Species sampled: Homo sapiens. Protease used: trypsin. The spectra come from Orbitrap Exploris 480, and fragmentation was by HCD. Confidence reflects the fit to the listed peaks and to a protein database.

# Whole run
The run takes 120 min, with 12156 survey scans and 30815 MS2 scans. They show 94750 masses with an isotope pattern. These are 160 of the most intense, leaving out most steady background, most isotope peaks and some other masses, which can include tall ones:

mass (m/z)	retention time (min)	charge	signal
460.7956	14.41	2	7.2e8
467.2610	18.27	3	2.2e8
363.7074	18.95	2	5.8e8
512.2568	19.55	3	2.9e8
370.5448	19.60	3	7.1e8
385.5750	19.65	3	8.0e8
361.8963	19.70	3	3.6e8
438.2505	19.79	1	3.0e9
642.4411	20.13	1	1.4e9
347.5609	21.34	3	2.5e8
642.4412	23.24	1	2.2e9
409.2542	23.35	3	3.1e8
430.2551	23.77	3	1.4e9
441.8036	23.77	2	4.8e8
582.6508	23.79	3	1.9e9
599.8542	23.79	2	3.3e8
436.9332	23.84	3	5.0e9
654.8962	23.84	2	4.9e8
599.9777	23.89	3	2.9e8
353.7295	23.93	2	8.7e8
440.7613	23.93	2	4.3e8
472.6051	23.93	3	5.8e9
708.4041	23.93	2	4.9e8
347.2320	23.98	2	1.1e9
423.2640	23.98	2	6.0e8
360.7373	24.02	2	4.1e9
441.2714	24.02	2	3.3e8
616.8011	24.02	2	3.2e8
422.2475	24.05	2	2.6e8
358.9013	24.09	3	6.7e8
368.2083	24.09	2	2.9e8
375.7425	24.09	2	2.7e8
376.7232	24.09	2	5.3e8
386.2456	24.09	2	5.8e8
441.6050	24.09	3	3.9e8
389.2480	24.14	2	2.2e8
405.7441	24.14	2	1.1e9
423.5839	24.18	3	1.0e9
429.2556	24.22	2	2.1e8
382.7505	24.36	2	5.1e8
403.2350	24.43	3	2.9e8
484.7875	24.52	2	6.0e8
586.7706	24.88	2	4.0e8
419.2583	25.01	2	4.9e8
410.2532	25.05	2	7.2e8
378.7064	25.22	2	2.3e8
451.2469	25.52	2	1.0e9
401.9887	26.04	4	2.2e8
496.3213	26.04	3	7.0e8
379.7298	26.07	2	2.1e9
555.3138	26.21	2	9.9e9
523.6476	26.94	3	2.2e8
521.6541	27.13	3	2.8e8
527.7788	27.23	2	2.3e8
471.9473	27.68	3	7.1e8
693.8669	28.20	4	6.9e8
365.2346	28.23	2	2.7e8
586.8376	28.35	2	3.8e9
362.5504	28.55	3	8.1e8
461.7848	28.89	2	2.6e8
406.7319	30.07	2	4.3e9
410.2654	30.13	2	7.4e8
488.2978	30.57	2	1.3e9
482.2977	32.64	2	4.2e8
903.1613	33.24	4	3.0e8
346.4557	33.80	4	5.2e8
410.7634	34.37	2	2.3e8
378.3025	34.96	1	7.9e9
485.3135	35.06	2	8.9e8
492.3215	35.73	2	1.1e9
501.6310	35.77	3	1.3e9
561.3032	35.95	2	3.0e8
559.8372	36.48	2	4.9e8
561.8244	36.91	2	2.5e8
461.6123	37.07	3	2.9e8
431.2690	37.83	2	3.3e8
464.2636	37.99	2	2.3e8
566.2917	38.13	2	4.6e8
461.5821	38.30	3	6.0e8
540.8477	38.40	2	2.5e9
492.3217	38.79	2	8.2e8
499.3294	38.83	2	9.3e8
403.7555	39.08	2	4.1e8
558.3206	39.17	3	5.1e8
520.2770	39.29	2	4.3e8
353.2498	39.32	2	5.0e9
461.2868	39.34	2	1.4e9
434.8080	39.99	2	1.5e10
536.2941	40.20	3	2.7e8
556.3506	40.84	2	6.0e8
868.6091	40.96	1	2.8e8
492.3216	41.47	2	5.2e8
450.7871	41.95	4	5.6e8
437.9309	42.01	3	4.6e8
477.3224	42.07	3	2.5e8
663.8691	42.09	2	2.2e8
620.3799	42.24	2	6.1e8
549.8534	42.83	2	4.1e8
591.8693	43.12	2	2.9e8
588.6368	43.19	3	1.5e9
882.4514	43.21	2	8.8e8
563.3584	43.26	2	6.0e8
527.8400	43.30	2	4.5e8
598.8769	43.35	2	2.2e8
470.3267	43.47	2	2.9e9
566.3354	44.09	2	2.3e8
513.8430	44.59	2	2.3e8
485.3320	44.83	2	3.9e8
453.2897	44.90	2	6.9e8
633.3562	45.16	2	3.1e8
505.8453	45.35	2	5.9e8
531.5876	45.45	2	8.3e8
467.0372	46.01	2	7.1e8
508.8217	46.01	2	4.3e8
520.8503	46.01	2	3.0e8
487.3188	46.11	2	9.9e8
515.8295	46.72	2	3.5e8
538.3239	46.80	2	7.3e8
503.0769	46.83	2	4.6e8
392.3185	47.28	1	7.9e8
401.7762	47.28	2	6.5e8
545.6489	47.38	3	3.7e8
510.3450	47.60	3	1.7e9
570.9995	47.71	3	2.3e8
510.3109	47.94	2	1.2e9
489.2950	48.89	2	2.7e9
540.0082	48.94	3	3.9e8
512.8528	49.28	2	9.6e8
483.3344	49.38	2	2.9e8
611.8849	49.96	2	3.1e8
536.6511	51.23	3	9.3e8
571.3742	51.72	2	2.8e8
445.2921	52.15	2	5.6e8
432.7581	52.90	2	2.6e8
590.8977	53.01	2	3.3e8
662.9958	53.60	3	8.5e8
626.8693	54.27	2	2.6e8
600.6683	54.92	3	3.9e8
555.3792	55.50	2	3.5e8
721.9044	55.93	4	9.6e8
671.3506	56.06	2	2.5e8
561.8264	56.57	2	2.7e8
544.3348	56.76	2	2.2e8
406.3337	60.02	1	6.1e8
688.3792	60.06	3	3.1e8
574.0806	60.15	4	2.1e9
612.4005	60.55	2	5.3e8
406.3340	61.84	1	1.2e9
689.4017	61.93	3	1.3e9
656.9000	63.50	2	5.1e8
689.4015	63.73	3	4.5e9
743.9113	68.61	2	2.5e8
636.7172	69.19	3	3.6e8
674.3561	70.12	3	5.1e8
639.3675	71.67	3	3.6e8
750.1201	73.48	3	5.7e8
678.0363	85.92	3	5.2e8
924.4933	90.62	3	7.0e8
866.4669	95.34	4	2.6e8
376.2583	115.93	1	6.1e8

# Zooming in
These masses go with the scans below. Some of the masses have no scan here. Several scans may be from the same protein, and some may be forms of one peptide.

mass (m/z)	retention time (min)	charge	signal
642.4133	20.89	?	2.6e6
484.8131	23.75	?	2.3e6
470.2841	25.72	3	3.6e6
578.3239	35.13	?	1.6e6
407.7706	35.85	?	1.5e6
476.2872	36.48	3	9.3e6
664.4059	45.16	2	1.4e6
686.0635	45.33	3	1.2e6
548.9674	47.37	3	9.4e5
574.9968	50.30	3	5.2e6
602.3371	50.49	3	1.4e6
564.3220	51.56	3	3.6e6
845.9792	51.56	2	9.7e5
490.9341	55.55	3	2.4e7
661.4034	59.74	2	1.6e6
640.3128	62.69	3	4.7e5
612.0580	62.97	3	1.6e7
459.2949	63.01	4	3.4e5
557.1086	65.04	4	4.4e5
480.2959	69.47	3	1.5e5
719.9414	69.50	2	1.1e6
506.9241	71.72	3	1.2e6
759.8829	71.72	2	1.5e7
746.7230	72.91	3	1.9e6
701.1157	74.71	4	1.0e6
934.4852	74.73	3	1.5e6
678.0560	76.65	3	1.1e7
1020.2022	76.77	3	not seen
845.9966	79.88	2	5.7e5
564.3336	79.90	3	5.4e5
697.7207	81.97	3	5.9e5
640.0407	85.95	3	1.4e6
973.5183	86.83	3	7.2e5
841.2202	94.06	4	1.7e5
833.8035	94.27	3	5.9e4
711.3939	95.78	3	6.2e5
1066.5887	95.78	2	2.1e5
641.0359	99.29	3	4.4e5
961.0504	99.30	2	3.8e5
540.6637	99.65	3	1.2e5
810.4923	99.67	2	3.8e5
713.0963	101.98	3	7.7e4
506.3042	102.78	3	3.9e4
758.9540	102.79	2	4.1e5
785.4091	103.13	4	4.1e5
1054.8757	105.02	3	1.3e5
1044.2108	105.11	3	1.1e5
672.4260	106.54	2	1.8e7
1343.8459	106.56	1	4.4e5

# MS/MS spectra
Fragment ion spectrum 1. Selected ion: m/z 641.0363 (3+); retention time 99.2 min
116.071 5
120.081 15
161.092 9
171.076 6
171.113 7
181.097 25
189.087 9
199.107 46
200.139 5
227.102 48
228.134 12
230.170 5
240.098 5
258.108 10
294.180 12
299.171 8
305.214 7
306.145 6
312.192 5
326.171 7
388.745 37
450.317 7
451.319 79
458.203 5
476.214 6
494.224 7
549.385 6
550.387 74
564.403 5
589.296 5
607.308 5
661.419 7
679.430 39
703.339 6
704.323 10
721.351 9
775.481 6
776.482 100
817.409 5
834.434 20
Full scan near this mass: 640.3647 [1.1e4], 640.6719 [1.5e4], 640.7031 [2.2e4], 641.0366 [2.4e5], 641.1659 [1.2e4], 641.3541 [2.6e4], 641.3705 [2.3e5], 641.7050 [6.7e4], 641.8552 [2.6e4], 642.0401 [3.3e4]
Proposed peptides:
1) TSSFALNLPTLPEVK(tmtpro) (confidence 0.99)
From: Apolipoprotein B-100 (APOB, P04114)
Identified fragments: 120.081 immonium F | 161.092 a2 | 171.076 b2-H2O | 171.113 internal-PT-CO | 181.097 internal-PT-H2O | 189.087 b2 | 199.107 internal-PT | 200.139 internal-LN-CO | 227.102 internal-PE | 228.134 internal-LN | 258.108 b3-H2O | 294.180 internal-LPT-H2O | 299.171 internal-ALN | 305.214 cleaved tag | 306.145 internal-SFA | 312.192 internal-LPT | 326.171 internal-PEV | 388.745 y4^2 | 451.319 y1 | 476.214 b5-H2O | 494.224 b5 | 550.387 y2 | 589.296 b6-H2O | 607.308 b6 | 661.419 y3-H2O | 679.430 y3 | 703.339 b7-H2O | 704.323 b7-NH3 | 721.351 b7 | 776.482 y4 | 817.409 b8-NH3 | 834.434 b8

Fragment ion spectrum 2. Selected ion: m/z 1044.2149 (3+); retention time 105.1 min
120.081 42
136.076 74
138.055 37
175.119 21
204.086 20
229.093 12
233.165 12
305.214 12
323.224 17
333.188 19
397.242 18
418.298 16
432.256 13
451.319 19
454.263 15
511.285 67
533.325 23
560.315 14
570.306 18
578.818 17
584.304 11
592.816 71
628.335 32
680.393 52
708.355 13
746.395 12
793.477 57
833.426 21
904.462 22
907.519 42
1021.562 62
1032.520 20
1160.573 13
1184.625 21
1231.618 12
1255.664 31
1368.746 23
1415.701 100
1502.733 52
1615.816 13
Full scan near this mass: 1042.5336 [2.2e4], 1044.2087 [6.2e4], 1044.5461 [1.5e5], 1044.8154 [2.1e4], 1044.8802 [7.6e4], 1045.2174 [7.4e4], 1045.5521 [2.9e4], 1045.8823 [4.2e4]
Proposed peptides:
1) (tmtpro)-IDFLNNYALFLSPSAQQASWQVSAR (confidence 0.99)
From: Apolipoprotein B-100 (APOB, P04114)
Identified fragments: 120.081 immonium F | 136.076 immonium Y | 175.119 y1 | 229.093 internal-NN | 305.214 cleaved tag | 333.188 y3 | 418.298 b1 | 432.256 y4 | 533.325 b2 | 560.315 y5 | 680.393 b3 | 708.355 y13^2 | 746.395 y6 | 793.477 b4 | 833.426 y7 | 904.462 y8 | 907.519 b5 | 1021.562 b6 | 1032.520 y9 | 1160.573 y10 | 1184.625 b7 | 1231.618 y11 | 1255.664 b8 | 1368.746 b9 | 1415.701 y13 | 1502.733 y14 | 1615.816 y15

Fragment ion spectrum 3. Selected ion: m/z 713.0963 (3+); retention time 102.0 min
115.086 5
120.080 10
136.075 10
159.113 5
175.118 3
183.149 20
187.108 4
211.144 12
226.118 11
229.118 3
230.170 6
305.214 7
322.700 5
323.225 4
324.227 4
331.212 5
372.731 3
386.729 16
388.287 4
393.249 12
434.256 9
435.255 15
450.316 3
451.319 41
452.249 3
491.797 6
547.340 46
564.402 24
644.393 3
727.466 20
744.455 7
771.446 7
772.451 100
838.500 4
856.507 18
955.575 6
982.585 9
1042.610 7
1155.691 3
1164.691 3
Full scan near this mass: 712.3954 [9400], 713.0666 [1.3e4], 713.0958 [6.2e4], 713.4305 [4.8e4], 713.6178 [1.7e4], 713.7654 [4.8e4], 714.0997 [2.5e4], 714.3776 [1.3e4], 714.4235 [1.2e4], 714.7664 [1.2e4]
Proposed peptides:
1) (tmtpro)-ELPQPLLSVEYLK(tmtpro) (confidence 0.99)
From: Rho GTPase-activating protein 18 (ARHGAP18, Q8N392)
Identified fragments: 136.075 immonium Y | 159.113 internal-SV-CO | 183.149 internal-LP-CO | 187.108 internal-SV | 211.144 internal-LP | 226.118 internal-PQ | 229.118 internal-VE | 305.214 cleaved tag | 324.227 internal-PLL | 434.256 b1 | 451.319 y1 | 547.340 b2 | 564.402 y2 | 644.393 b3 | 727.466 y3 | 744.455 a4 | 772.451 b4 | 838.500 y4-H2O | 856.507 y4 | 955.575 y5 | 982.585 b6 | 1042.610 y6 | 1155.691 y7 | 1164.691 b8-H2O

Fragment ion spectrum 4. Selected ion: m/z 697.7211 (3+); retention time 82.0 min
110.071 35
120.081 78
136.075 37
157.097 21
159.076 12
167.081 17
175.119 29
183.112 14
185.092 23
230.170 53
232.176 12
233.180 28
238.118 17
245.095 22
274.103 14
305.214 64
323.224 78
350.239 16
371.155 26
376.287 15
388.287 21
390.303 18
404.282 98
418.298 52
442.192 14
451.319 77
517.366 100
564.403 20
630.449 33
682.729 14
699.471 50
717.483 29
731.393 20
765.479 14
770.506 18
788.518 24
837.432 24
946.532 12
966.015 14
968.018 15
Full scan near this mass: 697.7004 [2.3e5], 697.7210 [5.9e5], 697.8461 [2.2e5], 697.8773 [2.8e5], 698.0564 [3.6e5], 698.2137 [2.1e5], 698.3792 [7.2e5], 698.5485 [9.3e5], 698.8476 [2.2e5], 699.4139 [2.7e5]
Proposed peptides:
1) (tmtpro)-LPDGYEFK(tmtpro)FPNR (confidence 0.90)
From: Galectin-1 (LGALS1, P09382)
Identified fragments: 120.081 immonium F | 136.075 immonium Y | 175.119 y1 | 305.214 cleaved tag | 390.303 a1 | 418.298 b1 | 731.393 y9^2 | 837.432 y11^2

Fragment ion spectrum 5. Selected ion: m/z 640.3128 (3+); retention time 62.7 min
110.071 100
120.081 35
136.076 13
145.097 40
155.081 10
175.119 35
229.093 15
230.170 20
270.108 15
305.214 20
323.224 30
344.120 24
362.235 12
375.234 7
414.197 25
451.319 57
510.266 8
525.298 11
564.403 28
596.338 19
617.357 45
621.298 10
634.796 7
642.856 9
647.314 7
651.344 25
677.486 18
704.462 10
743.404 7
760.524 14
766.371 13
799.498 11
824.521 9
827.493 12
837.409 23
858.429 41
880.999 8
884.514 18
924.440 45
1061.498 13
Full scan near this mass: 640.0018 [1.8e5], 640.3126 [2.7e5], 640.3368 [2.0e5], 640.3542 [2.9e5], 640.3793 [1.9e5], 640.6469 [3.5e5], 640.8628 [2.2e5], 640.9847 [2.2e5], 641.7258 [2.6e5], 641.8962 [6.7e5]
Proposed peptides:
1) (tmtpro)-GYAFN(deam)HSADFETVR (confidence 0.99)
From: Actin-related protein 2 (ACTR2, P61160)
Identified fragments: 110.071 immonium H | 120.081 immonium F | 136.076 immonium Y | 175.119 y1 | 305.214 cleaved tag | 362.235 b1 | 375.234 y3 | 525.298 b2 | 596.338 b3 | 634.796 b9^2 | 651.344 y5 | 743.404 b4 | 766.371 y6 | 837.409 y7 | 858.429 b5 | 924.440 y8 | 1061.498 y9

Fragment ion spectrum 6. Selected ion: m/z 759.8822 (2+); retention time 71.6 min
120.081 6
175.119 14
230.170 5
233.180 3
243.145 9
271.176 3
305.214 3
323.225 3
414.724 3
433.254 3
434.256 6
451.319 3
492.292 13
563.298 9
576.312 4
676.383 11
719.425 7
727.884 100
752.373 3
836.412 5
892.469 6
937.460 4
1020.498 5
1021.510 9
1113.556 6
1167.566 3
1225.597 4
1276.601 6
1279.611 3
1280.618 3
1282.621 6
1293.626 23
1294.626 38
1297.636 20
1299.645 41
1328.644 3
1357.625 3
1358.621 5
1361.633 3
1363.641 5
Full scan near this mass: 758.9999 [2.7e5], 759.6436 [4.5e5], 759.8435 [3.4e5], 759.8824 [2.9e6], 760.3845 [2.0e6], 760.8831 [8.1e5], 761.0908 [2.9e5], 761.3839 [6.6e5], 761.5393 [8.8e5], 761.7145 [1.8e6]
Proposed peptides:
1) (tmtpro)-EELC(cam)TM(ox)FIR (confidence 0.90)
From: Apolipoprotein B-100 (APOB, P04114)
Identified fragments: 120.081 immonium F | 175.119 y1 | 271.176 y2-NH3 | 305.214 cleaved tag | 434.256 b1 | 563.298 b2 | 676.383 b3 | 727.884 prec-CH4SO^2 | 836.412 b4 | 892.469 y7-CH4SO | 937.460 b5 | 1020.498 b6-CH4SO | 1021.510 y8-CH4SO | 1167.566 b7-CH4SO

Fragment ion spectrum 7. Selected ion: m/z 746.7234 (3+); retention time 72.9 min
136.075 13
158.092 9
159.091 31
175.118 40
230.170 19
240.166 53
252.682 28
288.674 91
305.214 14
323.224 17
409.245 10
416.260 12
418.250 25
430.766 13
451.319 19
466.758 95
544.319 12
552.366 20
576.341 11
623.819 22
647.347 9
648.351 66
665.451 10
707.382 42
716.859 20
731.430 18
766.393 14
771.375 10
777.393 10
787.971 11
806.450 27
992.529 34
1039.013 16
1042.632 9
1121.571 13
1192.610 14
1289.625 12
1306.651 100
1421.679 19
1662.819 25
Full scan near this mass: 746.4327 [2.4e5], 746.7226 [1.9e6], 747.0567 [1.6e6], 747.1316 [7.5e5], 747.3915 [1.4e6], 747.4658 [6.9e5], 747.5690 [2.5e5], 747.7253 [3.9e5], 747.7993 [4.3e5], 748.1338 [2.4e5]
Proposed peptides:
1) (tmtpro)-RN(deam)LQN(deam)NAEWVYQGAIR (confidence 0.99)
From: Apolipoprotein B-100 (APOB, P04114)
Identified fragments: 136.075 immonium Y | 158.092 y1-NH3 | 159.091 immonium W | 175.118 y1 | 288.674 b2^2 | 305.214 cleaved tag | 409.245 b4^2 | 416.260 y4 | 466.758 b5^2 | 544.319 y5 | 576.341 b2 | 623.819 b8^2 | 707.382 y6 | 716.859 b9^2 | 766.393 b10^2 | 806.450 y7 | 992.529 y8 | 1121.571 y9 | 1192.610 y10 | 1289.625 y11-NH3 | 1306.651 y11 | 1421.679 y12 | 1662.819 y14

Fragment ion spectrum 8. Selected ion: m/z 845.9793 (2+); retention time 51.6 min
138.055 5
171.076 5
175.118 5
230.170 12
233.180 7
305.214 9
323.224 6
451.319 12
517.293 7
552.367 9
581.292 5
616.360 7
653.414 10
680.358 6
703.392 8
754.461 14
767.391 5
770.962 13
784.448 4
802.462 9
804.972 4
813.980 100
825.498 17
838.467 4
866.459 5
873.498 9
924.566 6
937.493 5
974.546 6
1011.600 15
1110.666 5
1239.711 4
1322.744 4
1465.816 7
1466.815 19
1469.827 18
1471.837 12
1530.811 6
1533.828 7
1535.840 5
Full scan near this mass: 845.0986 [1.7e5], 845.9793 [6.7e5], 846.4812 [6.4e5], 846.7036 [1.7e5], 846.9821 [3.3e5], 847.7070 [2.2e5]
Proposed peptides:
1) (tmtpro)-M(ox)EVSVATTTK(tmtpro) (confidence 0.99)
From: Apolipoprotein B-100 (APOB, P04114)
Identified fragments: 305.214 cleaved tag | 451.319 y1 | 517.293 b2-CH4SO | 552.367 y2 | 581.292 b2 | 616.360 b3-CH4SO | 653.414 y3 | 680.358 b3 | 703.392 b4-CH4SO | 754.461 y4 | 767.391 b4 | 802.462 b5-CH4SO | 813.980 prec-CH4SO^2 | 825.498 y5 | 838.467 a5 | 866.459 b5 | 873.498 b6-CH4SO | 924.566 y6 | 937.493 b6 | 974.546 b7-CH4SO | 1011.600 y7 | 1110.666 y8 | 1239.711 y9

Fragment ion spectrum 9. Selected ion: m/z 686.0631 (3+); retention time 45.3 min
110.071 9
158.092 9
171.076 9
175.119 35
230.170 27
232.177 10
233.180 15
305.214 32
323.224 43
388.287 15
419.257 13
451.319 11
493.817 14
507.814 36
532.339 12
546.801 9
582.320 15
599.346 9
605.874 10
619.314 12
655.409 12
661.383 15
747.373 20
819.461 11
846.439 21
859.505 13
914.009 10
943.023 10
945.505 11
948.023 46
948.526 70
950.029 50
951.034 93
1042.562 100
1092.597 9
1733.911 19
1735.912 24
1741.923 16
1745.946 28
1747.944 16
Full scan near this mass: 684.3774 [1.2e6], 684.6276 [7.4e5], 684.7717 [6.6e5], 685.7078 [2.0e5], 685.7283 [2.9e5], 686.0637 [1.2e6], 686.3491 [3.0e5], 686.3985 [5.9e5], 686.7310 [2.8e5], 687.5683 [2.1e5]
Proposed peptides:
1) (tmtpro)-NYK(tmtpro)PVVQTTGNAR (confidence 0.99)
From: Neutral cholesterol ester hydrolase 1 (NCEH1, Q6PIU2)
Identified fragments: 158.092 y1-NH3 | 175.119 y1 | 305.214 cleaved tag | 419.257 b1 | 507.814 b3^2 | 582.320 b2 | 605.874 b5^2 | 619.314 y6 | 655.409 b6^2 | 747.373 y7 | 819.461 y12^2 | 846.439 y8 | 945.505 y9 | 1042.562 y10

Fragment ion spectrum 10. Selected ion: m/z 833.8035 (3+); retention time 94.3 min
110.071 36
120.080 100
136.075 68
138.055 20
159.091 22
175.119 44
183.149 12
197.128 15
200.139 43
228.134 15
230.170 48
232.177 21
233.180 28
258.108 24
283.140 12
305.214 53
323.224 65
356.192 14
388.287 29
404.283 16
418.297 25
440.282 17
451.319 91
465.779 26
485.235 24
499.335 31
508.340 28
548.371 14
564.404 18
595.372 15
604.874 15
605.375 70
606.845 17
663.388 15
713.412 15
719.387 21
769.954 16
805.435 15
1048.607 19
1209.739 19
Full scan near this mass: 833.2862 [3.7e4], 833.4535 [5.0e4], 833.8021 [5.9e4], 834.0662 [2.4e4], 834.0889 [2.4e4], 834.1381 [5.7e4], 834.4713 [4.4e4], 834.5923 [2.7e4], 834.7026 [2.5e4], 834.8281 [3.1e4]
Proposed peptides:
1) NIQEYLSILTDPDGK(tmtpro)GK(tmtpro) (confidence 0.99)
From: Apolipoprotein B-100 (APOB, P04114)
Identified fragments: 136.075 immonium Y | 200.139 a2 | 228.134 b2 | 305.214 cleaved tag | 356.192 b3 | 451.319 y1 | 485.235 b4 | 499.335 y4^2 | 508.340 y2 | 605.375 y6^2 | 713.412 y8^2 | 769.954 y9^2 | 1209.739 y6

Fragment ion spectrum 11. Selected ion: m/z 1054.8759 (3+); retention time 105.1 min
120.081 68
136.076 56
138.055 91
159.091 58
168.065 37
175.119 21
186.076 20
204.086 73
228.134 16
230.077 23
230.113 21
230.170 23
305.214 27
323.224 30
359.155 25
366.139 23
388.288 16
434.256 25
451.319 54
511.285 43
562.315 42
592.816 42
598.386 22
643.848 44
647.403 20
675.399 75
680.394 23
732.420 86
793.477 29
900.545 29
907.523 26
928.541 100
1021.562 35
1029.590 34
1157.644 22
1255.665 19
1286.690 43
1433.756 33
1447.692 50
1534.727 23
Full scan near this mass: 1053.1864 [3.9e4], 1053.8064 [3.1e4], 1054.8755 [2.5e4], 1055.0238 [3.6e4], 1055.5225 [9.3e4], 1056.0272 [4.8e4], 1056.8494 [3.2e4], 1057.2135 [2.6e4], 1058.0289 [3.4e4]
Proposed peptides:
1) (tmtpro)-IDFLNNYALFLSPSAQQASW(diox)QVSAR (confidence 0.30)
From: Apolipoprotein B-100 (APOB, P04114), if the peptide is right
Identified fragments: 120.081 immonium F | 136.076 immonium Y | 159.091 immonium W | 175.119 y1 | 305.214 cleaved tag | 680.394 b3 | 793.477 b4 | 907.523 b5 | 1021.562 b6 | 1255.665 b8 | 1447.692 y13 | 1534.727 y14

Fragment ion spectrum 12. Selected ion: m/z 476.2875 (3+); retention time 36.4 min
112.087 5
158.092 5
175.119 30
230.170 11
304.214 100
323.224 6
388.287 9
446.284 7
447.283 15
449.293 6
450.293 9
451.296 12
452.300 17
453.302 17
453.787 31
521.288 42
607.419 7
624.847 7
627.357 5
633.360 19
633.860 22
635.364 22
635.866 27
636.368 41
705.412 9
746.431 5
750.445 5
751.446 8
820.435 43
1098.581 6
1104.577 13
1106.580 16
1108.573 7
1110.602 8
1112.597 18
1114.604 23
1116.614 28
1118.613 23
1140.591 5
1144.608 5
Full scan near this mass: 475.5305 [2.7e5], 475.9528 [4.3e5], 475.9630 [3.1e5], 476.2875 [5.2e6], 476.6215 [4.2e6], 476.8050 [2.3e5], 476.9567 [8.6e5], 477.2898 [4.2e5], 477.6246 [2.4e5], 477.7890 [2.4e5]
Proposed peptides:
1) (tmtpro)-TDLADK(tmtpro)R (confidence 0.95)
From: Ras-related protein Rab-6A (RAB6A, P20340) (or a close relative)
Identified fragments: 112.087 immonium R-NH3 | 158.092 y1-NH3 | 175.119 y1 | 304.214 y2^2 | 453.787 y5^2 | 521.288 b2 | 607.419 y2 | 705.412 b4 | 820.435 b5

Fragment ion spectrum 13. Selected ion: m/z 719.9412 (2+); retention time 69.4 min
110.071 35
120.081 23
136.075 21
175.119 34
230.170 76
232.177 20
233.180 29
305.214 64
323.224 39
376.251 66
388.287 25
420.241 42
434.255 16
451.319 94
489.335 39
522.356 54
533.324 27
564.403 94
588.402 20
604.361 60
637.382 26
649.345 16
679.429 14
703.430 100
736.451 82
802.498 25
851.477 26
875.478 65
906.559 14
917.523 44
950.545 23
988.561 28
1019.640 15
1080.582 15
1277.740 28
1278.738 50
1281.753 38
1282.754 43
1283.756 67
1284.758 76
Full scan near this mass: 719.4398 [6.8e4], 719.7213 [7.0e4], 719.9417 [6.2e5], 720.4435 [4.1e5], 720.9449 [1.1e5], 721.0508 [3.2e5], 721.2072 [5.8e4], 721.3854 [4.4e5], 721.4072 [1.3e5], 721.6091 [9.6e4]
Proposed peptides:
1) (tmtpro)-DLAVVDAK(tmtpro) (confidence 0.99)
From: Exocyst complex component 1 (EXOC1, Q9NV70)
Identified fragments: 305.214 cleaved tag | 420.241 b1 | 451.319 y1 | 522.356 y2 | 533.324 b2 | 604.361 b3 | 637.382 y3 | 703.430 b4 | 736.451 y4 | 802.498 b5 | 906.559 y6 | 917.523 b6 | 988.561 b7 | 1019.640 y7

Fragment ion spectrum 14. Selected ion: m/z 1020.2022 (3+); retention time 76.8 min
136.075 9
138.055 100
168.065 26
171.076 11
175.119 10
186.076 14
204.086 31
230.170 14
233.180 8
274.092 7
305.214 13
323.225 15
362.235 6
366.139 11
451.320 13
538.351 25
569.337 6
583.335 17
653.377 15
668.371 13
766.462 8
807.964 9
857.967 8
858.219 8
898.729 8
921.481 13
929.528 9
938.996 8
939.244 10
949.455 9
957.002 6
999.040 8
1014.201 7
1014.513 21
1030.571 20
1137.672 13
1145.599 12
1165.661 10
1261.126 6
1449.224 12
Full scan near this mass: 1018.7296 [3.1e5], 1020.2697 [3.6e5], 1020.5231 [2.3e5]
Proposed peptides:
1) (tmtpro)-GSVLSREYSGTIASEANTYLN(deam)SK(tmtpro) picked at isotope +2 (confidence 0.80)
From: Apolipoprotein B-100 (APOB, P04114), if the peptide is right
Identified fragments: 136.075 immonium Y | 305.214 cleaved tag | 362.235 b1 | 451.320 y1 | 538.351 y2 | 653.377 y3 | 766.462 y4 | 921.481 b15^2 | 929.528 y5 | 957.002 b16^2 | 1030.571 y6

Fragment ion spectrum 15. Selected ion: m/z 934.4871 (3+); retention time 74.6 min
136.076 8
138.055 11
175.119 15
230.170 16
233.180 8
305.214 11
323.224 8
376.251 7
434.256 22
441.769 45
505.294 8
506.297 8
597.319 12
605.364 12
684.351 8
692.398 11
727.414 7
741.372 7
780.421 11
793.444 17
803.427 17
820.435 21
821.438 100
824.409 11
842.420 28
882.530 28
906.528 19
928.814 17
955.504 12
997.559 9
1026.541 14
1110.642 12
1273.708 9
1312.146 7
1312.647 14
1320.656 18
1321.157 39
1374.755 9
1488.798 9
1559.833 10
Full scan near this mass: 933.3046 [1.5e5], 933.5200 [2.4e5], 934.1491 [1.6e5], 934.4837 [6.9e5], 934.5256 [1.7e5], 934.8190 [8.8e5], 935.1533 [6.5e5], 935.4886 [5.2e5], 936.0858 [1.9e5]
Proposed peptides:
1) (tmtpro)-EYSGTIASEANTYLN(deam)SK(tmtpro)STR (confidence 0.99)
From: Apolipoprotein B-100 (APOB, P04114)
Identified fragments: 136.076 immonium Y | 175.119 y1 | 305.214 cleaved tag | 434.256 b1 | 441.769 y5^2 | 597.319 b2 | 684.351 b3 | 741.372 b4 | 780.421 y11^2 | 824.409 b5-H2O | 842.420 b5 | 882.530 y5 | 928.814 prec-NH3^3 | 955.504 b6 | 997.559 y6 | 1026.541 b7 | 1110.642 y7 | 1273.708 y8 | 1374.755 y9 | 1488.798 y10 | 1559.833 y11

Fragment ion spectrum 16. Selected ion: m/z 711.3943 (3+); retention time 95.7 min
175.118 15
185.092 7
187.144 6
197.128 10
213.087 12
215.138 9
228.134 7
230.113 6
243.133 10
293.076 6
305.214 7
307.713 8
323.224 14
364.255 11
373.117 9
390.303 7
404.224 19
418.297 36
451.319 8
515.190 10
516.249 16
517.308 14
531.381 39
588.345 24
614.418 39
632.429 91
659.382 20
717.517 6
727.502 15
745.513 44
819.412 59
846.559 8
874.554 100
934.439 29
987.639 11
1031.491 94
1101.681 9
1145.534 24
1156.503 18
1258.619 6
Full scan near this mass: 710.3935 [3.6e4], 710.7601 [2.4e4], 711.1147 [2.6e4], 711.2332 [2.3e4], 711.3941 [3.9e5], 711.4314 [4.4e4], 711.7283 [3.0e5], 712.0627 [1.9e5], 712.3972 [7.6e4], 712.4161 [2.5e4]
Proposed peptides:
1) (tmtpro)-LITIEINPDC(cam)AAITQR (confidence 0.99)
From: Catechol O-methyltransferase (COMT, P21964)
Identified fragments: 175.118 y1 | 185.092 internal-PD-CO | 187.144 internal-IT-CO | 197.128 internal-IT-H2O | 213.087 internal-PD | 215.138 internal-IT | 228.134 internal-IN | 230.113 internal-TQ | 243.133 internal-IE | 305.214 cleaved tag | 373.117 internal-PDC(cam) | 390.303 a1 | 404.224 y3 | 418.297 b1 | 515.190 internal-PDC(cam)AA | 516.249 y9^2 | 517.308 y4 | 531.381 b2 | 588.345 y5 | 614.418 b3-H2O | 632.429 b3 | 659.382 y6 | 717.517 a4 | 727.502 b4-H2O | 745.513 b4 | 819.412 y7 | 846.559 a5 | 874.554 b5 | 934.439 y8 | 987.639 b6 | 1031.491 y9 | 1101.681 b7 | 1145.534 y10 | 1258.619 y11

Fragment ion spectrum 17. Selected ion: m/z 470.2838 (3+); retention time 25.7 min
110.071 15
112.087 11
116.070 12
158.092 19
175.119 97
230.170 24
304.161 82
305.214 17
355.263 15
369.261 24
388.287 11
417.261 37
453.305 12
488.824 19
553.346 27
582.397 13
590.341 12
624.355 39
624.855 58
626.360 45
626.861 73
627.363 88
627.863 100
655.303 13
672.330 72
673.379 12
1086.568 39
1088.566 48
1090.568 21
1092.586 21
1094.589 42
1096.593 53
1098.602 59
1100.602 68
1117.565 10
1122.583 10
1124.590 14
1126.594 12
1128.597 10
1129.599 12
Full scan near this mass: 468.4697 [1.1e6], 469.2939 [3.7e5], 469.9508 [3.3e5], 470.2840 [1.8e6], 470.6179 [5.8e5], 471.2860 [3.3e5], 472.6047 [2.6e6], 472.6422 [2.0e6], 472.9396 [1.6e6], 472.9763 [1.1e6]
Proposed peptides:
1) (tmtpro)-K(tmtpro)PAAEER (confidence 0.60)
2) (tmtpro)-K(tmtpro)PAEAER (confidence 0.40)
Different peptides fit this precursor.
From: MOB kinase activator 2 (MOB2, Q70IA6), if the peptide is right
Identified fragments (first sequence): 112.087 immonium R-NH3 | 158.092 y1-NH3 | 175.119 y1 | 304.161 y2 | 305.214 cleaved tag | 369.261 b1^2 | 453.305 b3^2 | 488.824 b4^2 | 553.346 b5^2 | 655.303 y6-NH3 | 672.330 y6

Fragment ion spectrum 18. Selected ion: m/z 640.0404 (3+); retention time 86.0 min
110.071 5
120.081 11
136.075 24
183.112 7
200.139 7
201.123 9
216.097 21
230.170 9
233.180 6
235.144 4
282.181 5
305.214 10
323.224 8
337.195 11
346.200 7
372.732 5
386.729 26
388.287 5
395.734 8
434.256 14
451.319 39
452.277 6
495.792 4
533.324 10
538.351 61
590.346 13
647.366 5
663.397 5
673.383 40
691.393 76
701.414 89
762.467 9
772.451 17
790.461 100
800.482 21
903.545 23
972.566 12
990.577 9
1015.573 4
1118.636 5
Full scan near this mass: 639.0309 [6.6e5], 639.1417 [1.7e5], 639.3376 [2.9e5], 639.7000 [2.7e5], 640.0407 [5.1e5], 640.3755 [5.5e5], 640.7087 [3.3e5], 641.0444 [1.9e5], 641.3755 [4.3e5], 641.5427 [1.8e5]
Proposed peptides:
1) (tmtpro)-EVGTVLSQVYSK(tmtpro) (confidence 0.99)
From: Apolipoprotein B-100 (APOB, P04114)
Identified fragments: 136.075 immonium Y | 183.112 internal-TV-H2O | 201.123 internal-TV | 216.097 internal-SQ | 305.214 cleaved tag | 434.256 b1 | 451.319 y1 | 533.324 b2 | 538.351 y2 | 590.346 b3 | 663.397 a4 | 673.383 b4-H2O | 691.393 b4 | 701.414 y3 | 762.467 a5 | 772.451 b5-H2O | 790.461 b5 | 800.482 y4 | 903.545 b6 | 972.566 b7-H2O | 990.577 b7 | 1015.573 y6 | 1118.636 b8

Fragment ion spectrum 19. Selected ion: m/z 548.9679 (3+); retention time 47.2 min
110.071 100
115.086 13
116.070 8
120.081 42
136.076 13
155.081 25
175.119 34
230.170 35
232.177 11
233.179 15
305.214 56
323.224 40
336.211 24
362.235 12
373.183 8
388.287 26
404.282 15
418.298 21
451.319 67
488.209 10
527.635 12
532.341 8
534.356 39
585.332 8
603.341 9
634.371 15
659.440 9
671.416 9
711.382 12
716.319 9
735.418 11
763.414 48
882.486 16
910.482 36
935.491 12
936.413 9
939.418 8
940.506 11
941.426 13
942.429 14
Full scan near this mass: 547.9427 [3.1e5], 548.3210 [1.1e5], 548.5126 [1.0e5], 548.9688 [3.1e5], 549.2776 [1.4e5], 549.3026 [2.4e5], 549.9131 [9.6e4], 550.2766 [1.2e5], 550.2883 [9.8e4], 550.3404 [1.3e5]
Proposed peptides:
1) (tmtpro)-VTQ(deam)EFHM(ox)K(tmtpro) (confidence 0.95)
From: Apolipoprotein B-100 (APOB, P04114)
Identified fragments: 110.071 immonium H | 120.081 immonium F | 305.214 cleaved tag | 404.282 b1 | 451.319 y1 | 527.635 prec-CH4SO^3 | 534.356 y2-CH4SO | 634.371 b3 | 671.416 y3-CH4SO | 735.418 y3 | 763.414 b4 | 882.486 y4 | 910.482 b5

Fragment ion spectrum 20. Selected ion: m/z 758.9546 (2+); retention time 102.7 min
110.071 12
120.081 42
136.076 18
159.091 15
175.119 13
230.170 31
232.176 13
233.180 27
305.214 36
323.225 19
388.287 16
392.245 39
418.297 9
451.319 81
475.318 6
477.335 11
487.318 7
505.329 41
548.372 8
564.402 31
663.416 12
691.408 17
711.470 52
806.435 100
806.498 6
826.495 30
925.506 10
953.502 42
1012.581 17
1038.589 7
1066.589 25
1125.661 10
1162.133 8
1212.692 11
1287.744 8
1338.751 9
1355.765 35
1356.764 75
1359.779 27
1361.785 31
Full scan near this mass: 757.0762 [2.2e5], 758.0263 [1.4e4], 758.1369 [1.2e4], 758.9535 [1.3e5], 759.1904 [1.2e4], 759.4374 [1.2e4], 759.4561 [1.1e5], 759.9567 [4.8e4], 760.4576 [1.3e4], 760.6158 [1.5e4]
Proposed peptides:
1) (tmtpro)-SLWDFLK(tmtpro) (confidence 0.99)
From: Apolipoprotein B-100 (APOB, P04114)
Identified fragments: 120.081 immonium F | 159.091 immonium W | 305.214 cleaved tag | 392.245 b1 | 451.319 y1 | 477.335 a2 | 487.318 b2-H2O | 505.329 b2 | 564.402 y2 | 663.416 a3 | 691.408 b3 | 711.470 y3 | 806.435 b4 | 826.495 y4 | 925.506 a5 | 953.502 b5 | 1012.581 y5 | 1038.589 a6 | 1066.589 b6 | 1125.661 y6

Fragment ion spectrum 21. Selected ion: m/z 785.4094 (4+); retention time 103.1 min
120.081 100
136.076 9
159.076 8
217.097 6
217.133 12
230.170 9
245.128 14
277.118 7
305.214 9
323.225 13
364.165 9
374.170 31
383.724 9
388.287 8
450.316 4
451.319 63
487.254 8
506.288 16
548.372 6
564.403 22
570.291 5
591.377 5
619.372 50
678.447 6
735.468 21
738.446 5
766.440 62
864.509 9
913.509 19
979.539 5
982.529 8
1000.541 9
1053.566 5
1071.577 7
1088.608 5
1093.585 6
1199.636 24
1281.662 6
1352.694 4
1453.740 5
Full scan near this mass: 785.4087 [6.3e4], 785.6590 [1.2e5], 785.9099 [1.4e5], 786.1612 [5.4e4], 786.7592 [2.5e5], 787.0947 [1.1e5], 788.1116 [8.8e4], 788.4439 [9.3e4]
Proposed peptides:
1) (tmtpro)-NSLFFSAQPFEITASTNN(deam)EGNLK(tmtpro) (confidence 0.90)
2) (tmtpro)-NSLFFSAQPFEITASTN(deam)NEGNLK(tmtpro) (confidence 0.10)
Same sequence; the site is what is uncertain.
From: Apolipoprotein B-100 (APOB, P04114)
Identified fragments (first sequence): 120.081 immonium F | 159.076 internal-SA | 217.133 internal-PF-CO | 245.128 internal-PF | 277.118 internal-FE | 305.214 cleaved tag | 374.170 internal-PFE | 451.319 y1 | 487.254 internal-PFEI | 506.288 b2 | 564.403 y2 | 591.377 a3 | 619.372 b3 | 678.447 y3 | 735.468 y4 | 738.446 a4 | 766.440 b4 | 864.509 y5 | 913.509 b5 | 979.539 y6 | 982.529 b6-H2O | 1000.541 b6 | 1053.566 b7-H2O | 1071.577 b7 | 1093.585 y7 | 1199.636 b8 | 1281.662 y9 | 1352.694 y10 | 1453.740 y11

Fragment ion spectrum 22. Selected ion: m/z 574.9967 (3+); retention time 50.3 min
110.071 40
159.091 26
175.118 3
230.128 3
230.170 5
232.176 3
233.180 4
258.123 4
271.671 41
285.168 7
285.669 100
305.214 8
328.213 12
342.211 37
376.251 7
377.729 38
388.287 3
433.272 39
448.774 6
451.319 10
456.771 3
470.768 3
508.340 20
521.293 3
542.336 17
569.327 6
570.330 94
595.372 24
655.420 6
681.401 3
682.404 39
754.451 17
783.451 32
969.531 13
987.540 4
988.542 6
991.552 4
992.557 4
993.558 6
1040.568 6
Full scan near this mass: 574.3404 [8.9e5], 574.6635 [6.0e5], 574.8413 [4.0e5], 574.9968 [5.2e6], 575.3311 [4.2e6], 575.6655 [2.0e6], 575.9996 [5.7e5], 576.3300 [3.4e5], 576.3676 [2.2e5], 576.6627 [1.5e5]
Proposed peptides:
1) (tmtpro)-AGHIAWTSSGK(tmtpro) (confidence 0.99)
From: Apolipoprotein B-100 (APOB, P04114)
Identified fragments: 110.071 immonium H | 159.091 immonium W | 230.128 internal-AW-CO | 258.123 internal-AW | 285.669 b3^2 | 305.214 cleaved tag | 342.211 b4^2 | 376.251 b1 | 377.729 b5^2 | 433.272 b2 | 451.319 y1 | 470.768 b6^2 | 508.340 y2 | 521.293 b7^2 | 542.336 a3 | 570.330 b3 | 595.372 y3 | 682.404 y4 | 754.451 b5 | 783.451 y5 | 969.531 y6 | 1040.568 y7

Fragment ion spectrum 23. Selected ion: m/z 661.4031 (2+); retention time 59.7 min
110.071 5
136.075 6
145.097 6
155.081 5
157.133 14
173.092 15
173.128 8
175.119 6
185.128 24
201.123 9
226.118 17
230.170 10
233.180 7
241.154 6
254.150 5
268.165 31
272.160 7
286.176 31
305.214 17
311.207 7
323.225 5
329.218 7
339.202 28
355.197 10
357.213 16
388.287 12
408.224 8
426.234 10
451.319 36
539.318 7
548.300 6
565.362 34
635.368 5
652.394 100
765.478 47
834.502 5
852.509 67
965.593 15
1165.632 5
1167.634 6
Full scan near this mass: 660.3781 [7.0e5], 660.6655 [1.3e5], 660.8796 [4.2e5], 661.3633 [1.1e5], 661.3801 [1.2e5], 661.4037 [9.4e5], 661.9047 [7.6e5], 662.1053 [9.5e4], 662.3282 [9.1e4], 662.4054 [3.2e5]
Proposed peptides:
1) LATALSLSNK(tmtpro) (confidence 0.99)
From: Apolipoprotein B-100 (APOB, P04114)
Identified fragments: 145.097 internal-AT-CO | 155.081 internal-AT-H2O | 157.133 a2 | 173.092 internal-AT | 173.128 internal-LS-CO | 185.128 b2 | 201.123 internal-LS | 254.150 internal-ALS-H2O | 268.165 b3-H2O | 272.160 internal-ALS | 286.176 b3 | 305.214 cleaved tag | 329.218 a4 | 339.202 b4-H2O | 357.213 b4 | 451.319 y1 | 539.318 b6-H2O | 565.362 y2 | 635.368 y3-NH3 | 652.394 y3 | 765.478 y4 | 834.502 y5-H2O | 852.509 y5 | 965.593 y6

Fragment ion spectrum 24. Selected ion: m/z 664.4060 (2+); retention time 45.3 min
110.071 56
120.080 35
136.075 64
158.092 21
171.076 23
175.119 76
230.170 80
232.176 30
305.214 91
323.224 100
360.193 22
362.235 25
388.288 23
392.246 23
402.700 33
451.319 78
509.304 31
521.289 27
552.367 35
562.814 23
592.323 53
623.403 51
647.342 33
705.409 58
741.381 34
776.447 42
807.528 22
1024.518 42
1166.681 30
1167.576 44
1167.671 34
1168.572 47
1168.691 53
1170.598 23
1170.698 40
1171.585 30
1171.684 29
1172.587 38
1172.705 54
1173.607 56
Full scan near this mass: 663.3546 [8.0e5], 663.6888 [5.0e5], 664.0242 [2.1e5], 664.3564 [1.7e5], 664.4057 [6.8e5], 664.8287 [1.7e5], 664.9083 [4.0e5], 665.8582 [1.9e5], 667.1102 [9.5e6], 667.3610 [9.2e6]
Proposed peptides:
1) (tmtpro)-SQ(deam)AIATK(tmtpro) (confidence 0.99)
From: Apolipoprotein B-100 (APOB, P04114)
Identified fragments: 305.214 cleaved tag | 392.246 b1 | 451.319 y1 | 521.289 b2 | 552.367 y2 | 592.323 b3 | 623.403 y3 | 705.409 b4 | 776.447 b5 | 807.528 y5

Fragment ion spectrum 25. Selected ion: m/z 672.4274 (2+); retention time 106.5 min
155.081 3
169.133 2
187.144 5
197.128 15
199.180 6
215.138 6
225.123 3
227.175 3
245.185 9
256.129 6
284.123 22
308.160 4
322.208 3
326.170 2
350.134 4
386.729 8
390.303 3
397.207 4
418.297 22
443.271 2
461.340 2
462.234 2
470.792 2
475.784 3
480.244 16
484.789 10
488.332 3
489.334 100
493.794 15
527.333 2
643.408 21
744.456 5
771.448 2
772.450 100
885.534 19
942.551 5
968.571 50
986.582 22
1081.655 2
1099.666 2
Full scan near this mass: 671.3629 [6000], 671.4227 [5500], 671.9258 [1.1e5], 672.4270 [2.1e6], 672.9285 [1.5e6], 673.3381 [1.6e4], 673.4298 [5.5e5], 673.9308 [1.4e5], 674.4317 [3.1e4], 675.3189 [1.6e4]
Proposed peptides:
1) (tmtpro)-LAPGELTIIL (confidence 0.99)
From: Apolipoprotein B-100 (APOB, P04114)
Identified fragments: 155.081 internal-PG | 187.144 internal-LT-CO | 197.128 internal-LT-H2O | 215.138 internal-LT | 227.175 y2-H2O | 245.185 y2 | 284.123 internal-PGE | 390.303 a1 | 397.207 internal-PGEL | 418.297 b1 | 461.340 a2 | 489.334 b2 | 643.408 b4 | 744.456 a5 | 772.450 b5 | 885.534 b6 | 968.571 b7-H2O | 986.582 b7 | 1081.655 b8-H2O | 1099.666 b8

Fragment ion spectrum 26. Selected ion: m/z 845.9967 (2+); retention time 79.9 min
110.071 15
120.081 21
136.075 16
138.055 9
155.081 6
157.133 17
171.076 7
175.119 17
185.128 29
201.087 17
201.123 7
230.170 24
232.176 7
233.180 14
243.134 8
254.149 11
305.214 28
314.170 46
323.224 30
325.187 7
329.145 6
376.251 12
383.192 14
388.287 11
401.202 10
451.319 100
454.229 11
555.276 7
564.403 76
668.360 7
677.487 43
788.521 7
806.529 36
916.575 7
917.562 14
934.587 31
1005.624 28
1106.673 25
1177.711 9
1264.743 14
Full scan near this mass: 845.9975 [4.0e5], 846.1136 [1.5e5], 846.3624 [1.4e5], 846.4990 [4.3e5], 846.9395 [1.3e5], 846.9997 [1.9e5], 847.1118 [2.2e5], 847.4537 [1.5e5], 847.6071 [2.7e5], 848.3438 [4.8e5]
Proposed peptides:
1) IAELSATAQEIIK(tmtpro) (confidence 0.99)
From: Apolipoprotein B-100 (APOB, P04114)
Identified fragments: 157.133 a2 | 185.128 b2 | 201.087 internal-AE | 201.123 internal-LS | 243.134 internal-EL | 305.214 cleaved tag | 314.170 b3 | 329.145 internal-AQE | 401.202 internal-AELS | 451.319 y1 | 564.403 y2 | 668.360 b7-H2O | 677.487 y3 | 788.521 y4-H2O | 806.529 y4 | 916.575 y5-H2O | 917.562 y5-NH3 | 934.587 y5 | 1005.624 y6 | 1106.673 y7 | 1177.711 y8 | 1264.743 y9

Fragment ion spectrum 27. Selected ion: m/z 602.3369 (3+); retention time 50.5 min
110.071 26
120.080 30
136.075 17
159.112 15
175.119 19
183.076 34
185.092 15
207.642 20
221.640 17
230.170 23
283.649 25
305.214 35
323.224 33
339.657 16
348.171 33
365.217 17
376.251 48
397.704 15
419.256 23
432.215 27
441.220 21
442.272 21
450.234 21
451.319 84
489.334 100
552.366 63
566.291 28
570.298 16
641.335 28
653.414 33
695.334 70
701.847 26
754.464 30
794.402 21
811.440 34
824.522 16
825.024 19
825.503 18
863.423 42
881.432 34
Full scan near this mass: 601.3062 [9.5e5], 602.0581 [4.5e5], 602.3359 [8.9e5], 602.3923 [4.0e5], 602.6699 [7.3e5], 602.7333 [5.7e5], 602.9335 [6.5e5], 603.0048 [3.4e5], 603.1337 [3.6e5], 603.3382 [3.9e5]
Against scan 8, the neutral mass is about 114.04 Da heavier. The peaks in common include scan 8's y1, y2, y3, y4 and y5. Moved by the same mass: scan 8's b2 to 695.334 (b3 here), b3 to 794.402 (b4 here), b4 to 881.432 (b5 here).
Proposed peptides:
1) (tmtpro)-NM(ox)EVSVATTTK(tmtpro) (confidence 0.99)
From: Apolipoprotein B-100 (APOB, P04114)
Identified fragments: 305.214 cleaved tag | 419.256 b1 | 451.319 y1 | 552.366 y2 | 566.291 b2 | 653.414 y3 | 695.334 b3 | 754.464 y4 | 794.402 b4 | 825.503 y5 | 863.423 b5-H2O | 881.432 b5

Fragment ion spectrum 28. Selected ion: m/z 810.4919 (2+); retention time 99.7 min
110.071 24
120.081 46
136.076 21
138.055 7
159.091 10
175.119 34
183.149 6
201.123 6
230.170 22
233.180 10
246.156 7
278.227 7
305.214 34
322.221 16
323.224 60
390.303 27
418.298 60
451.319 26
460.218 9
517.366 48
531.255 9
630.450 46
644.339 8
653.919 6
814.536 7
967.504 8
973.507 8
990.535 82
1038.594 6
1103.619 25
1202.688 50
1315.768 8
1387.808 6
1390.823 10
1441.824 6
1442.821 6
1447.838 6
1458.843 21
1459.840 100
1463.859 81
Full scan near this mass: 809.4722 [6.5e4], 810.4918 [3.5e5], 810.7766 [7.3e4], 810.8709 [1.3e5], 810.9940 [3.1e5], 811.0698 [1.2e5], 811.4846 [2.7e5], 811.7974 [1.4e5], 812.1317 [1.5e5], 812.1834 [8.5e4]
Proposed peptides:
1) (tmtpro)-IVIPSFQALTAR (confidence 0.99)
From: Apolipoprotein B-100 (APOB, P04114)
Identified fragments: 120.081 immonium F | 175.119 y1 | 246.156 y2 | 305.214 cleaved tag | 390.303 a1 | 418.298 b1 | 460.218 internal-PSFQ | 517.366 b2 | 531.255 internal-PSFQA | 630.450 b3 | 644.339 internal-PSFQAL | 814.536 b5 | 973.507 y9-NH3 | 990.535 y9 | 1103.619 y10 | 1202.688 y11

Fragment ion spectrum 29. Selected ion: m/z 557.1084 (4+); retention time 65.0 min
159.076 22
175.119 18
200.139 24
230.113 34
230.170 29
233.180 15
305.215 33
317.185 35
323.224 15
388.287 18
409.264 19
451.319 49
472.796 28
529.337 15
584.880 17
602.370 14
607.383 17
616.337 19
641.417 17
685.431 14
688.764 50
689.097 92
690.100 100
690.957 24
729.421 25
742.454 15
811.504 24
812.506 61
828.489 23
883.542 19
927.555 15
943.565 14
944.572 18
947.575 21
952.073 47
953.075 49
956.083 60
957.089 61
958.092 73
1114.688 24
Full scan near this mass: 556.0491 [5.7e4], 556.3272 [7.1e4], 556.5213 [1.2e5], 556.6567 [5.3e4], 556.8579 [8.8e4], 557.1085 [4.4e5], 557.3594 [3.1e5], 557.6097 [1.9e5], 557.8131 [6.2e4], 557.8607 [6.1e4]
Proposed peptides:
1) (tmtpro)-GRDIVVLGVEK(tmtpro)K(tmtpro) (confidence 0.99)
From: Proteasome subunit alpha type-7 (PSMA7, O14818)
Identified fragments: 305.215 cleaved tag | 317.185 b3^2 | 451.319 y1 | 472.796 b6^2 | 529.337 b7^2 | 584.880 y5^2 | 607.383 b9^2 | 616.337 b3-NH3 | 641.417 y6^2 | 690.957 y7^2 | 729.421 b4-NH3 | 828.489 b5-NH3 | 927.555 b6-NH3 | 1114.688 b8

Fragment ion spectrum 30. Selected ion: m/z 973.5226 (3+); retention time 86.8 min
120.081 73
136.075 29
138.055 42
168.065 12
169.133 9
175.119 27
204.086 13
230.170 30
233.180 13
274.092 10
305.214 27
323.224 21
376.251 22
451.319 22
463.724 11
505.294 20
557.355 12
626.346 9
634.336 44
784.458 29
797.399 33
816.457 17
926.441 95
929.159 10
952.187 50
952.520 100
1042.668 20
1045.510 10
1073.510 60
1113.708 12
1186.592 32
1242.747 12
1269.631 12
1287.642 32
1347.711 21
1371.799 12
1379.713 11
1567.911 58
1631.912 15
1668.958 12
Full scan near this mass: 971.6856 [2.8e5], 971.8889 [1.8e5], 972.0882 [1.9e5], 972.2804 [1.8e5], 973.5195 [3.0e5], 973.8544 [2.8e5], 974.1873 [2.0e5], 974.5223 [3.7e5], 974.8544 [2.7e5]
Proposed peptides:
1) (tmtpro)-AEEYEFLTPVE(me)EAPK(tmtpro)GM(ox)LAR (confidence 0.20)
2) (tmtpro)-AEEYEFLTPVEE(me)APK(tmtpro)GM(ox)LAR (confidence 0.20)
Same sequence; the site is what is uncertain.
From: Rho GDP-dissociation inhibitor 1 (ARHGDIA, P52565), if the peptide is right
Identified fragments (first sequence): 120.081 immonium F | 136.075 immonium Y | 175.119 y1 | 305.214 cleaved tag | 376.251 b1 | 505.294 b2 | 634.336 b3 | 784.458 y12-CH4SO^2 | 797.399 b4 | 816.457 y12^2 | 926.441 b5 | 952.187 prec-CH4SO^3 | 952.520 prec-CH4SO^3 iso1 | 1045.510 a6 | 1073.510 b6 | 1186.592 b7 | 1269.631 b8-H2O | 1287.642 b8 | 1371.799 y10-CH4SO | 1567.911 y12-CH4SO | 1631.912 y12 | 1668.958 y13-CH4SO

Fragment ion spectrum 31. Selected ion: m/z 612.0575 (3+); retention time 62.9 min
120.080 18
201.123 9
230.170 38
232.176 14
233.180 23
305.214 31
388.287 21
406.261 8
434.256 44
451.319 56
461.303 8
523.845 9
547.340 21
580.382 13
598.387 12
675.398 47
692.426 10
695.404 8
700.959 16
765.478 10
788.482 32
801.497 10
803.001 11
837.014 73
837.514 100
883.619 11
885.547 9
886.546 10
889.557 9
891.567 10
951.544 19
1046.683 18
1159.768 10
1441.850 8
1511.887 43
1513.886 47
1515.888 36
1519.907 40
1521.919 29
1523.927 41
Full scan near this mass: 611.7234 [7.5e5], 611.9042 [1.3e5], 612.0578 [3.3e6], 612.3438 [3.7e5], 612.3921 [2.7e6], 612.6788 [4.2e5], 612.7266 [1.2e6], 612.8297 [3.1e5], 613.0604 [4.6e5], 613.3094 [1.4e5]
Proposed peptides:
1) (tmtpro)-EIQIYK(tmtpro)K(tmtpro) (confidence 0.99)
From: Apolipoprotein B-100 (APOB, P04114)
Identified fragments: 305.214 cleaved tag | 406.261 a1 | 434.256 b1 | 451.319 y1 | 523.845 y3^2 | 547.340 b2 | 580.382 y4^2 | 675.398 b3 | 692.426 b6^2 | 700.959 y6^2 | 788.482 b4 | 837.514 internal-QIYK(tmtpro) | 883.619 y2 | 951.544 b5 | 1046.683 y3 | 1159.768 y4

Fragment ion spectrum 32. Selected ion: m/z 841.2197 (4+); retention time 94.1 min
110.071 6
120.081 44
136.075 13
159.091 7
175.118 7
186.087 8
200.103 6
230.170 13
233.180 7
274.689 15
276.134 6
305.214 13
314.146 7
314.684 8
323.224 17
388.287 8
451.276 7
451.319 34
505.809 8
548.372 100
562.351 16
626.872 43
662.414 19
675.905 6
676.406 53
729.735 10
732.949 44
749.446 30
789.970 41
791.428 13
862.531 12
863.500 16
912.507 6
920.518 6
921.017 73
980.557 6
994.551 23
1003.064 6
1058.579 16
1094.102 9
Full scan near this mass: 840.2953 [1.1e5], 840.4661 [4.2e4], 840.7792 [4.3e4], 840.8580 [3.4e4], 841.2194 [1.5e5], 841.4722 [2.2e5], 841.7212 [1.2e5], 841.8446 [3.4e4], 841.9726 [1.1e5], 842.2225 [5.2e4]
Proposed peptides:
1) (tmtpro)-GESK(tmtpro)LEVLNFDFQANAQLSNPK(tmtpro) (confidence 0.99)
From: Apolipoprotein B-100 (APOB, P04114)
Identified fragments: 120.081 immonium F | 186.087 internal-AN | 200.103 internal-QA | 274.689 y2^2 | 276.134 internal-FQ | 305.214 cleaved tag | 314.146 internal-QAN | 451.319 y1 | 505.809 b4^2 | 548.372 y2 | 562.351 b5^2 | 626.872 b6^2 | 662.414 y3 | 676.406 b7^2 | 732.949 b8^2 | 749.446 y4 | 789.970 b9^2 | 862.531 y5 | 863.500 b10^2 | 912.507 b11-NH3^2 | 921.017 b11^2 | 994.551 b12^2 | 1058.579 b13^2 | 1094.102 b14^2

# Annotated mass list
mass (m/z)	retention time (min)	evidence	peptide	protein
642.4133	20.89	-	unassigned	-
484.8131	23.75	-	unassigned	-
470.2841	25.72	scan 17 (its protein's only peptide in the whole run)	(tmtpro)-K(tmtpro)PAAEER (uncertain)	MOB2, if the peptide is right (rests on one peptide)
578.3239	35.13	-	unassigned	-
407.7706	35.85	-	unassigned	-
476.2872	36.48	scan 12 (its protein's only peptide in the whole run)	(tmtpro)-TDLADK(tmtpro)R	RAB6A (or a close relative) (rests on one peptide)
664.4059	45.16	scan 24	(tmtpro)-SQ(deam)AIATK(tmtpro)	APOB
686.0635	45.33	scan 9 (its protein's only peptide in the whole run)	(tmtpro)-NYK(tmtpro)PVVQTTGNAR	NCEH1 (rests on one peptide)
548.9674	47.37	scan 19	(tmtpro)-VTQ(deam)EFHM(ox)K(tmtpro)	APOB
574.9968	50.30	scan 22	(tmtpro)-AGHIAWTSSGK(tmtpro)	APOB
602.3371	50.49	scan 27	(tmtpro)-NM(ox)EVSVATTTK(tmtpro)	APOB
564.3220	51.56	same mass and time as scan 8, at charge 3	(tmtpro)-M(ox)EVSVATTTK(tmtpro)	APOB
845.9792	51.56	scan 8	(tmtpro)-M(ox)EVSVATTTK(tmtpro)	APOB
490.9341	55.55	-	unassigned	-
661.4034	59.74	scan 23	LATALSLSNK(tmtpro)	APOB
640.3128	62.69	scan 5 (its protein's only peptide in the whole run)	(tmtpro)-GYAFN(deam)HSADFETVR	ACTR2 (rests on one peptide)
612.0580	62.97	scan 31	(tmtpro)-EIQIYK(tmtpro)K(tmtpro)	APOB
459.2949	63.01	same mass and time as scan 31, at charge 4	(tmtpro)-EIQIYK(tmtpro)K(tmtpro)	APOB
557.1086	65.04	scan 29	(tmtpro)-GRDIVVLGVEK(tmtpro)K(tmtpro)	PSMA7
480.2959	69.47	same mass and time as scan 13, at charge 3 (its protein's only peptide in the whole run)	(tmtpro)-DLAVVDAK(tmtpro)	EXOC1 (rests on one peptide)
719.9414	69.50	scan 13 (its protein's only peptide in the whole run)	(tmtpro)-DLAVVDAK(tmtpro)	EXOC1 (rests on one peptide)
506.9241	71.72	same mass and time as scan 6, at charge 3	(tmtpro)-EELC(cam)TM(ox)FIR	APOB
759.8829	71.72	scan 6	(tmtpro)-EELC(cam)TM(ox)FIR	APOB
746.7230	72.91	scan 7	(tmtpro)-RN(deam)LQN(deam)NAEWVYQGAIR	APOB
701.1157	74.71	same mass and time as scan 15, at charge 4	(tmtpro)-EYSGTIASEANTYLN(deam)SK(tmtpro)STR	APOB
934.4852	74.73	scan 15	(tmtpro)-EYSGTIASEANTYLN(deam)SK(tmtpro)STR	APOB
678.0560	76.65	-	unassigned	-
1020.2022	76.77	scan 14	(tmtpro)-GSVLSREYSGTIASEANTYLN(deam)SK(tmtpro) picked at isotope +2 (uncertain)	APOB, if the peptide is right
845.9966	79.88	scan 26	IAELSATAQEIIK(tmtpro)	APOB
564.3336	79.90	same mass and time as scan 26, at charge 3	IAELSATAQEIIK(tmtpro)	APOB
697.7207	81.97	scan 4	(tmtpro)-LPDGYEFK(tmtpro)FPNR	LGALS1
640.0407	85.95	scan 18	(tmtpro)-EVGTVLSQVYSK(tmtpro)	APOB
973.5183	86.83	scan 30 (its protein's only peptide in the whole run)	(tmtpro)-AEEYEFLTPVE(me)EAPK(tmtpro)GM(ox)LAR (only a guess)	ARHGDIA, if the peptide is right (rests on one peptide)
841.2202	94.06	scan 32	(tmtpro)-GESK(tmtpro)LEVLNFDFQANAQLSNPK(tmtpro)	APOB
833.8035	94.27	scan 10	NIQEYLSILTDPDGK(tmtpro)GK(tmtpro)	APOB
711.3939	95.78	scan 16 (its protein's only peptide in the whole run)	(tmtpro)-LITIEINPDC(cam)AAITQR	COMT (rests on one peptide)
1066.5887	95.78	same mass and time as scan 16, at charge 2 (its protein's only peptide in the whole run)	(tmtpro)-LITIEINPDC(cam)AAITQR	COMT (rests on one peptide)
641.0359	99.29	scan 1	TSSFALNLPTLPEVK(tmtpro)	APOB
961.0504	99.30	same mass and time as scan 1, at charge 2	TSSFALNLPTLPEVK(tmtpro)	APOB
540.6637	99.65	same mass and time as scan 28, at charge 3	(tmtpro)-IVIPSFQALTAR	APOB
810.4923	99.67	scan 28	(tmtpro)-IVIPSFQALTAR	APOB
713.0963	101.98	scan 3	(tmtpro)-ELPQPLLSVEYLK(tmtpro)	ARHGAP18
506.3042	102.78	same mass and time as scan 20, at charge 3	(tmtpro)-SLWDFLK(tmtpro)	APOB
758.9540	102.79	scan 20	(tmtpro)-SLWDFLK(tmtpro)	APOB
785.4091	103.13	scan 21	(tmtpro)-NSLFFSAQPFEITASTNN(deam)EGNLK(tmtpro) (site uncertain)	APOB
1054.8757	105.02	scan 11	(tmtpro)-IDFLNNYALFLSPSAQQASW(diox)QVSAR (only a guess)	APOB, if the peptide is right
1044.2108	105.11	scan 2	(tmtpro)-IDFLNNYALFLSPSAQQASWQVSAR	APOB
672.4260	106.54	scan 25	(tmtpro)-LAPGELTIIL	APOB
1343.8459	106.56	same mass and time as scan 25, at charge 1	(tmtpro)-LAPGELTIIL	APOB

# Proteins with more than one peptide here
- Scans 1, 2, 6, 7, 8, 10, 15, 18, 19, 20, 21, 22, 23, 24, 25, 26, 27, 28, 31 and 32: 20 peptides of Apolipoprotein B-100 (APOB, P04114). These scans cover residues 2797-2818, 2916-2926, 3035-3057, 3068-3092, 3395-3404, 3420-3430, 3508-3527, 3683-3689, 3767-3773, 3776-3790, 3875-3886, 4106-4121, 4178-4185, 4214-4234, 4447-4463, 4466-4485 and 4554-4563 of its 4563 residues. Scans 11 and 14 may belong here too.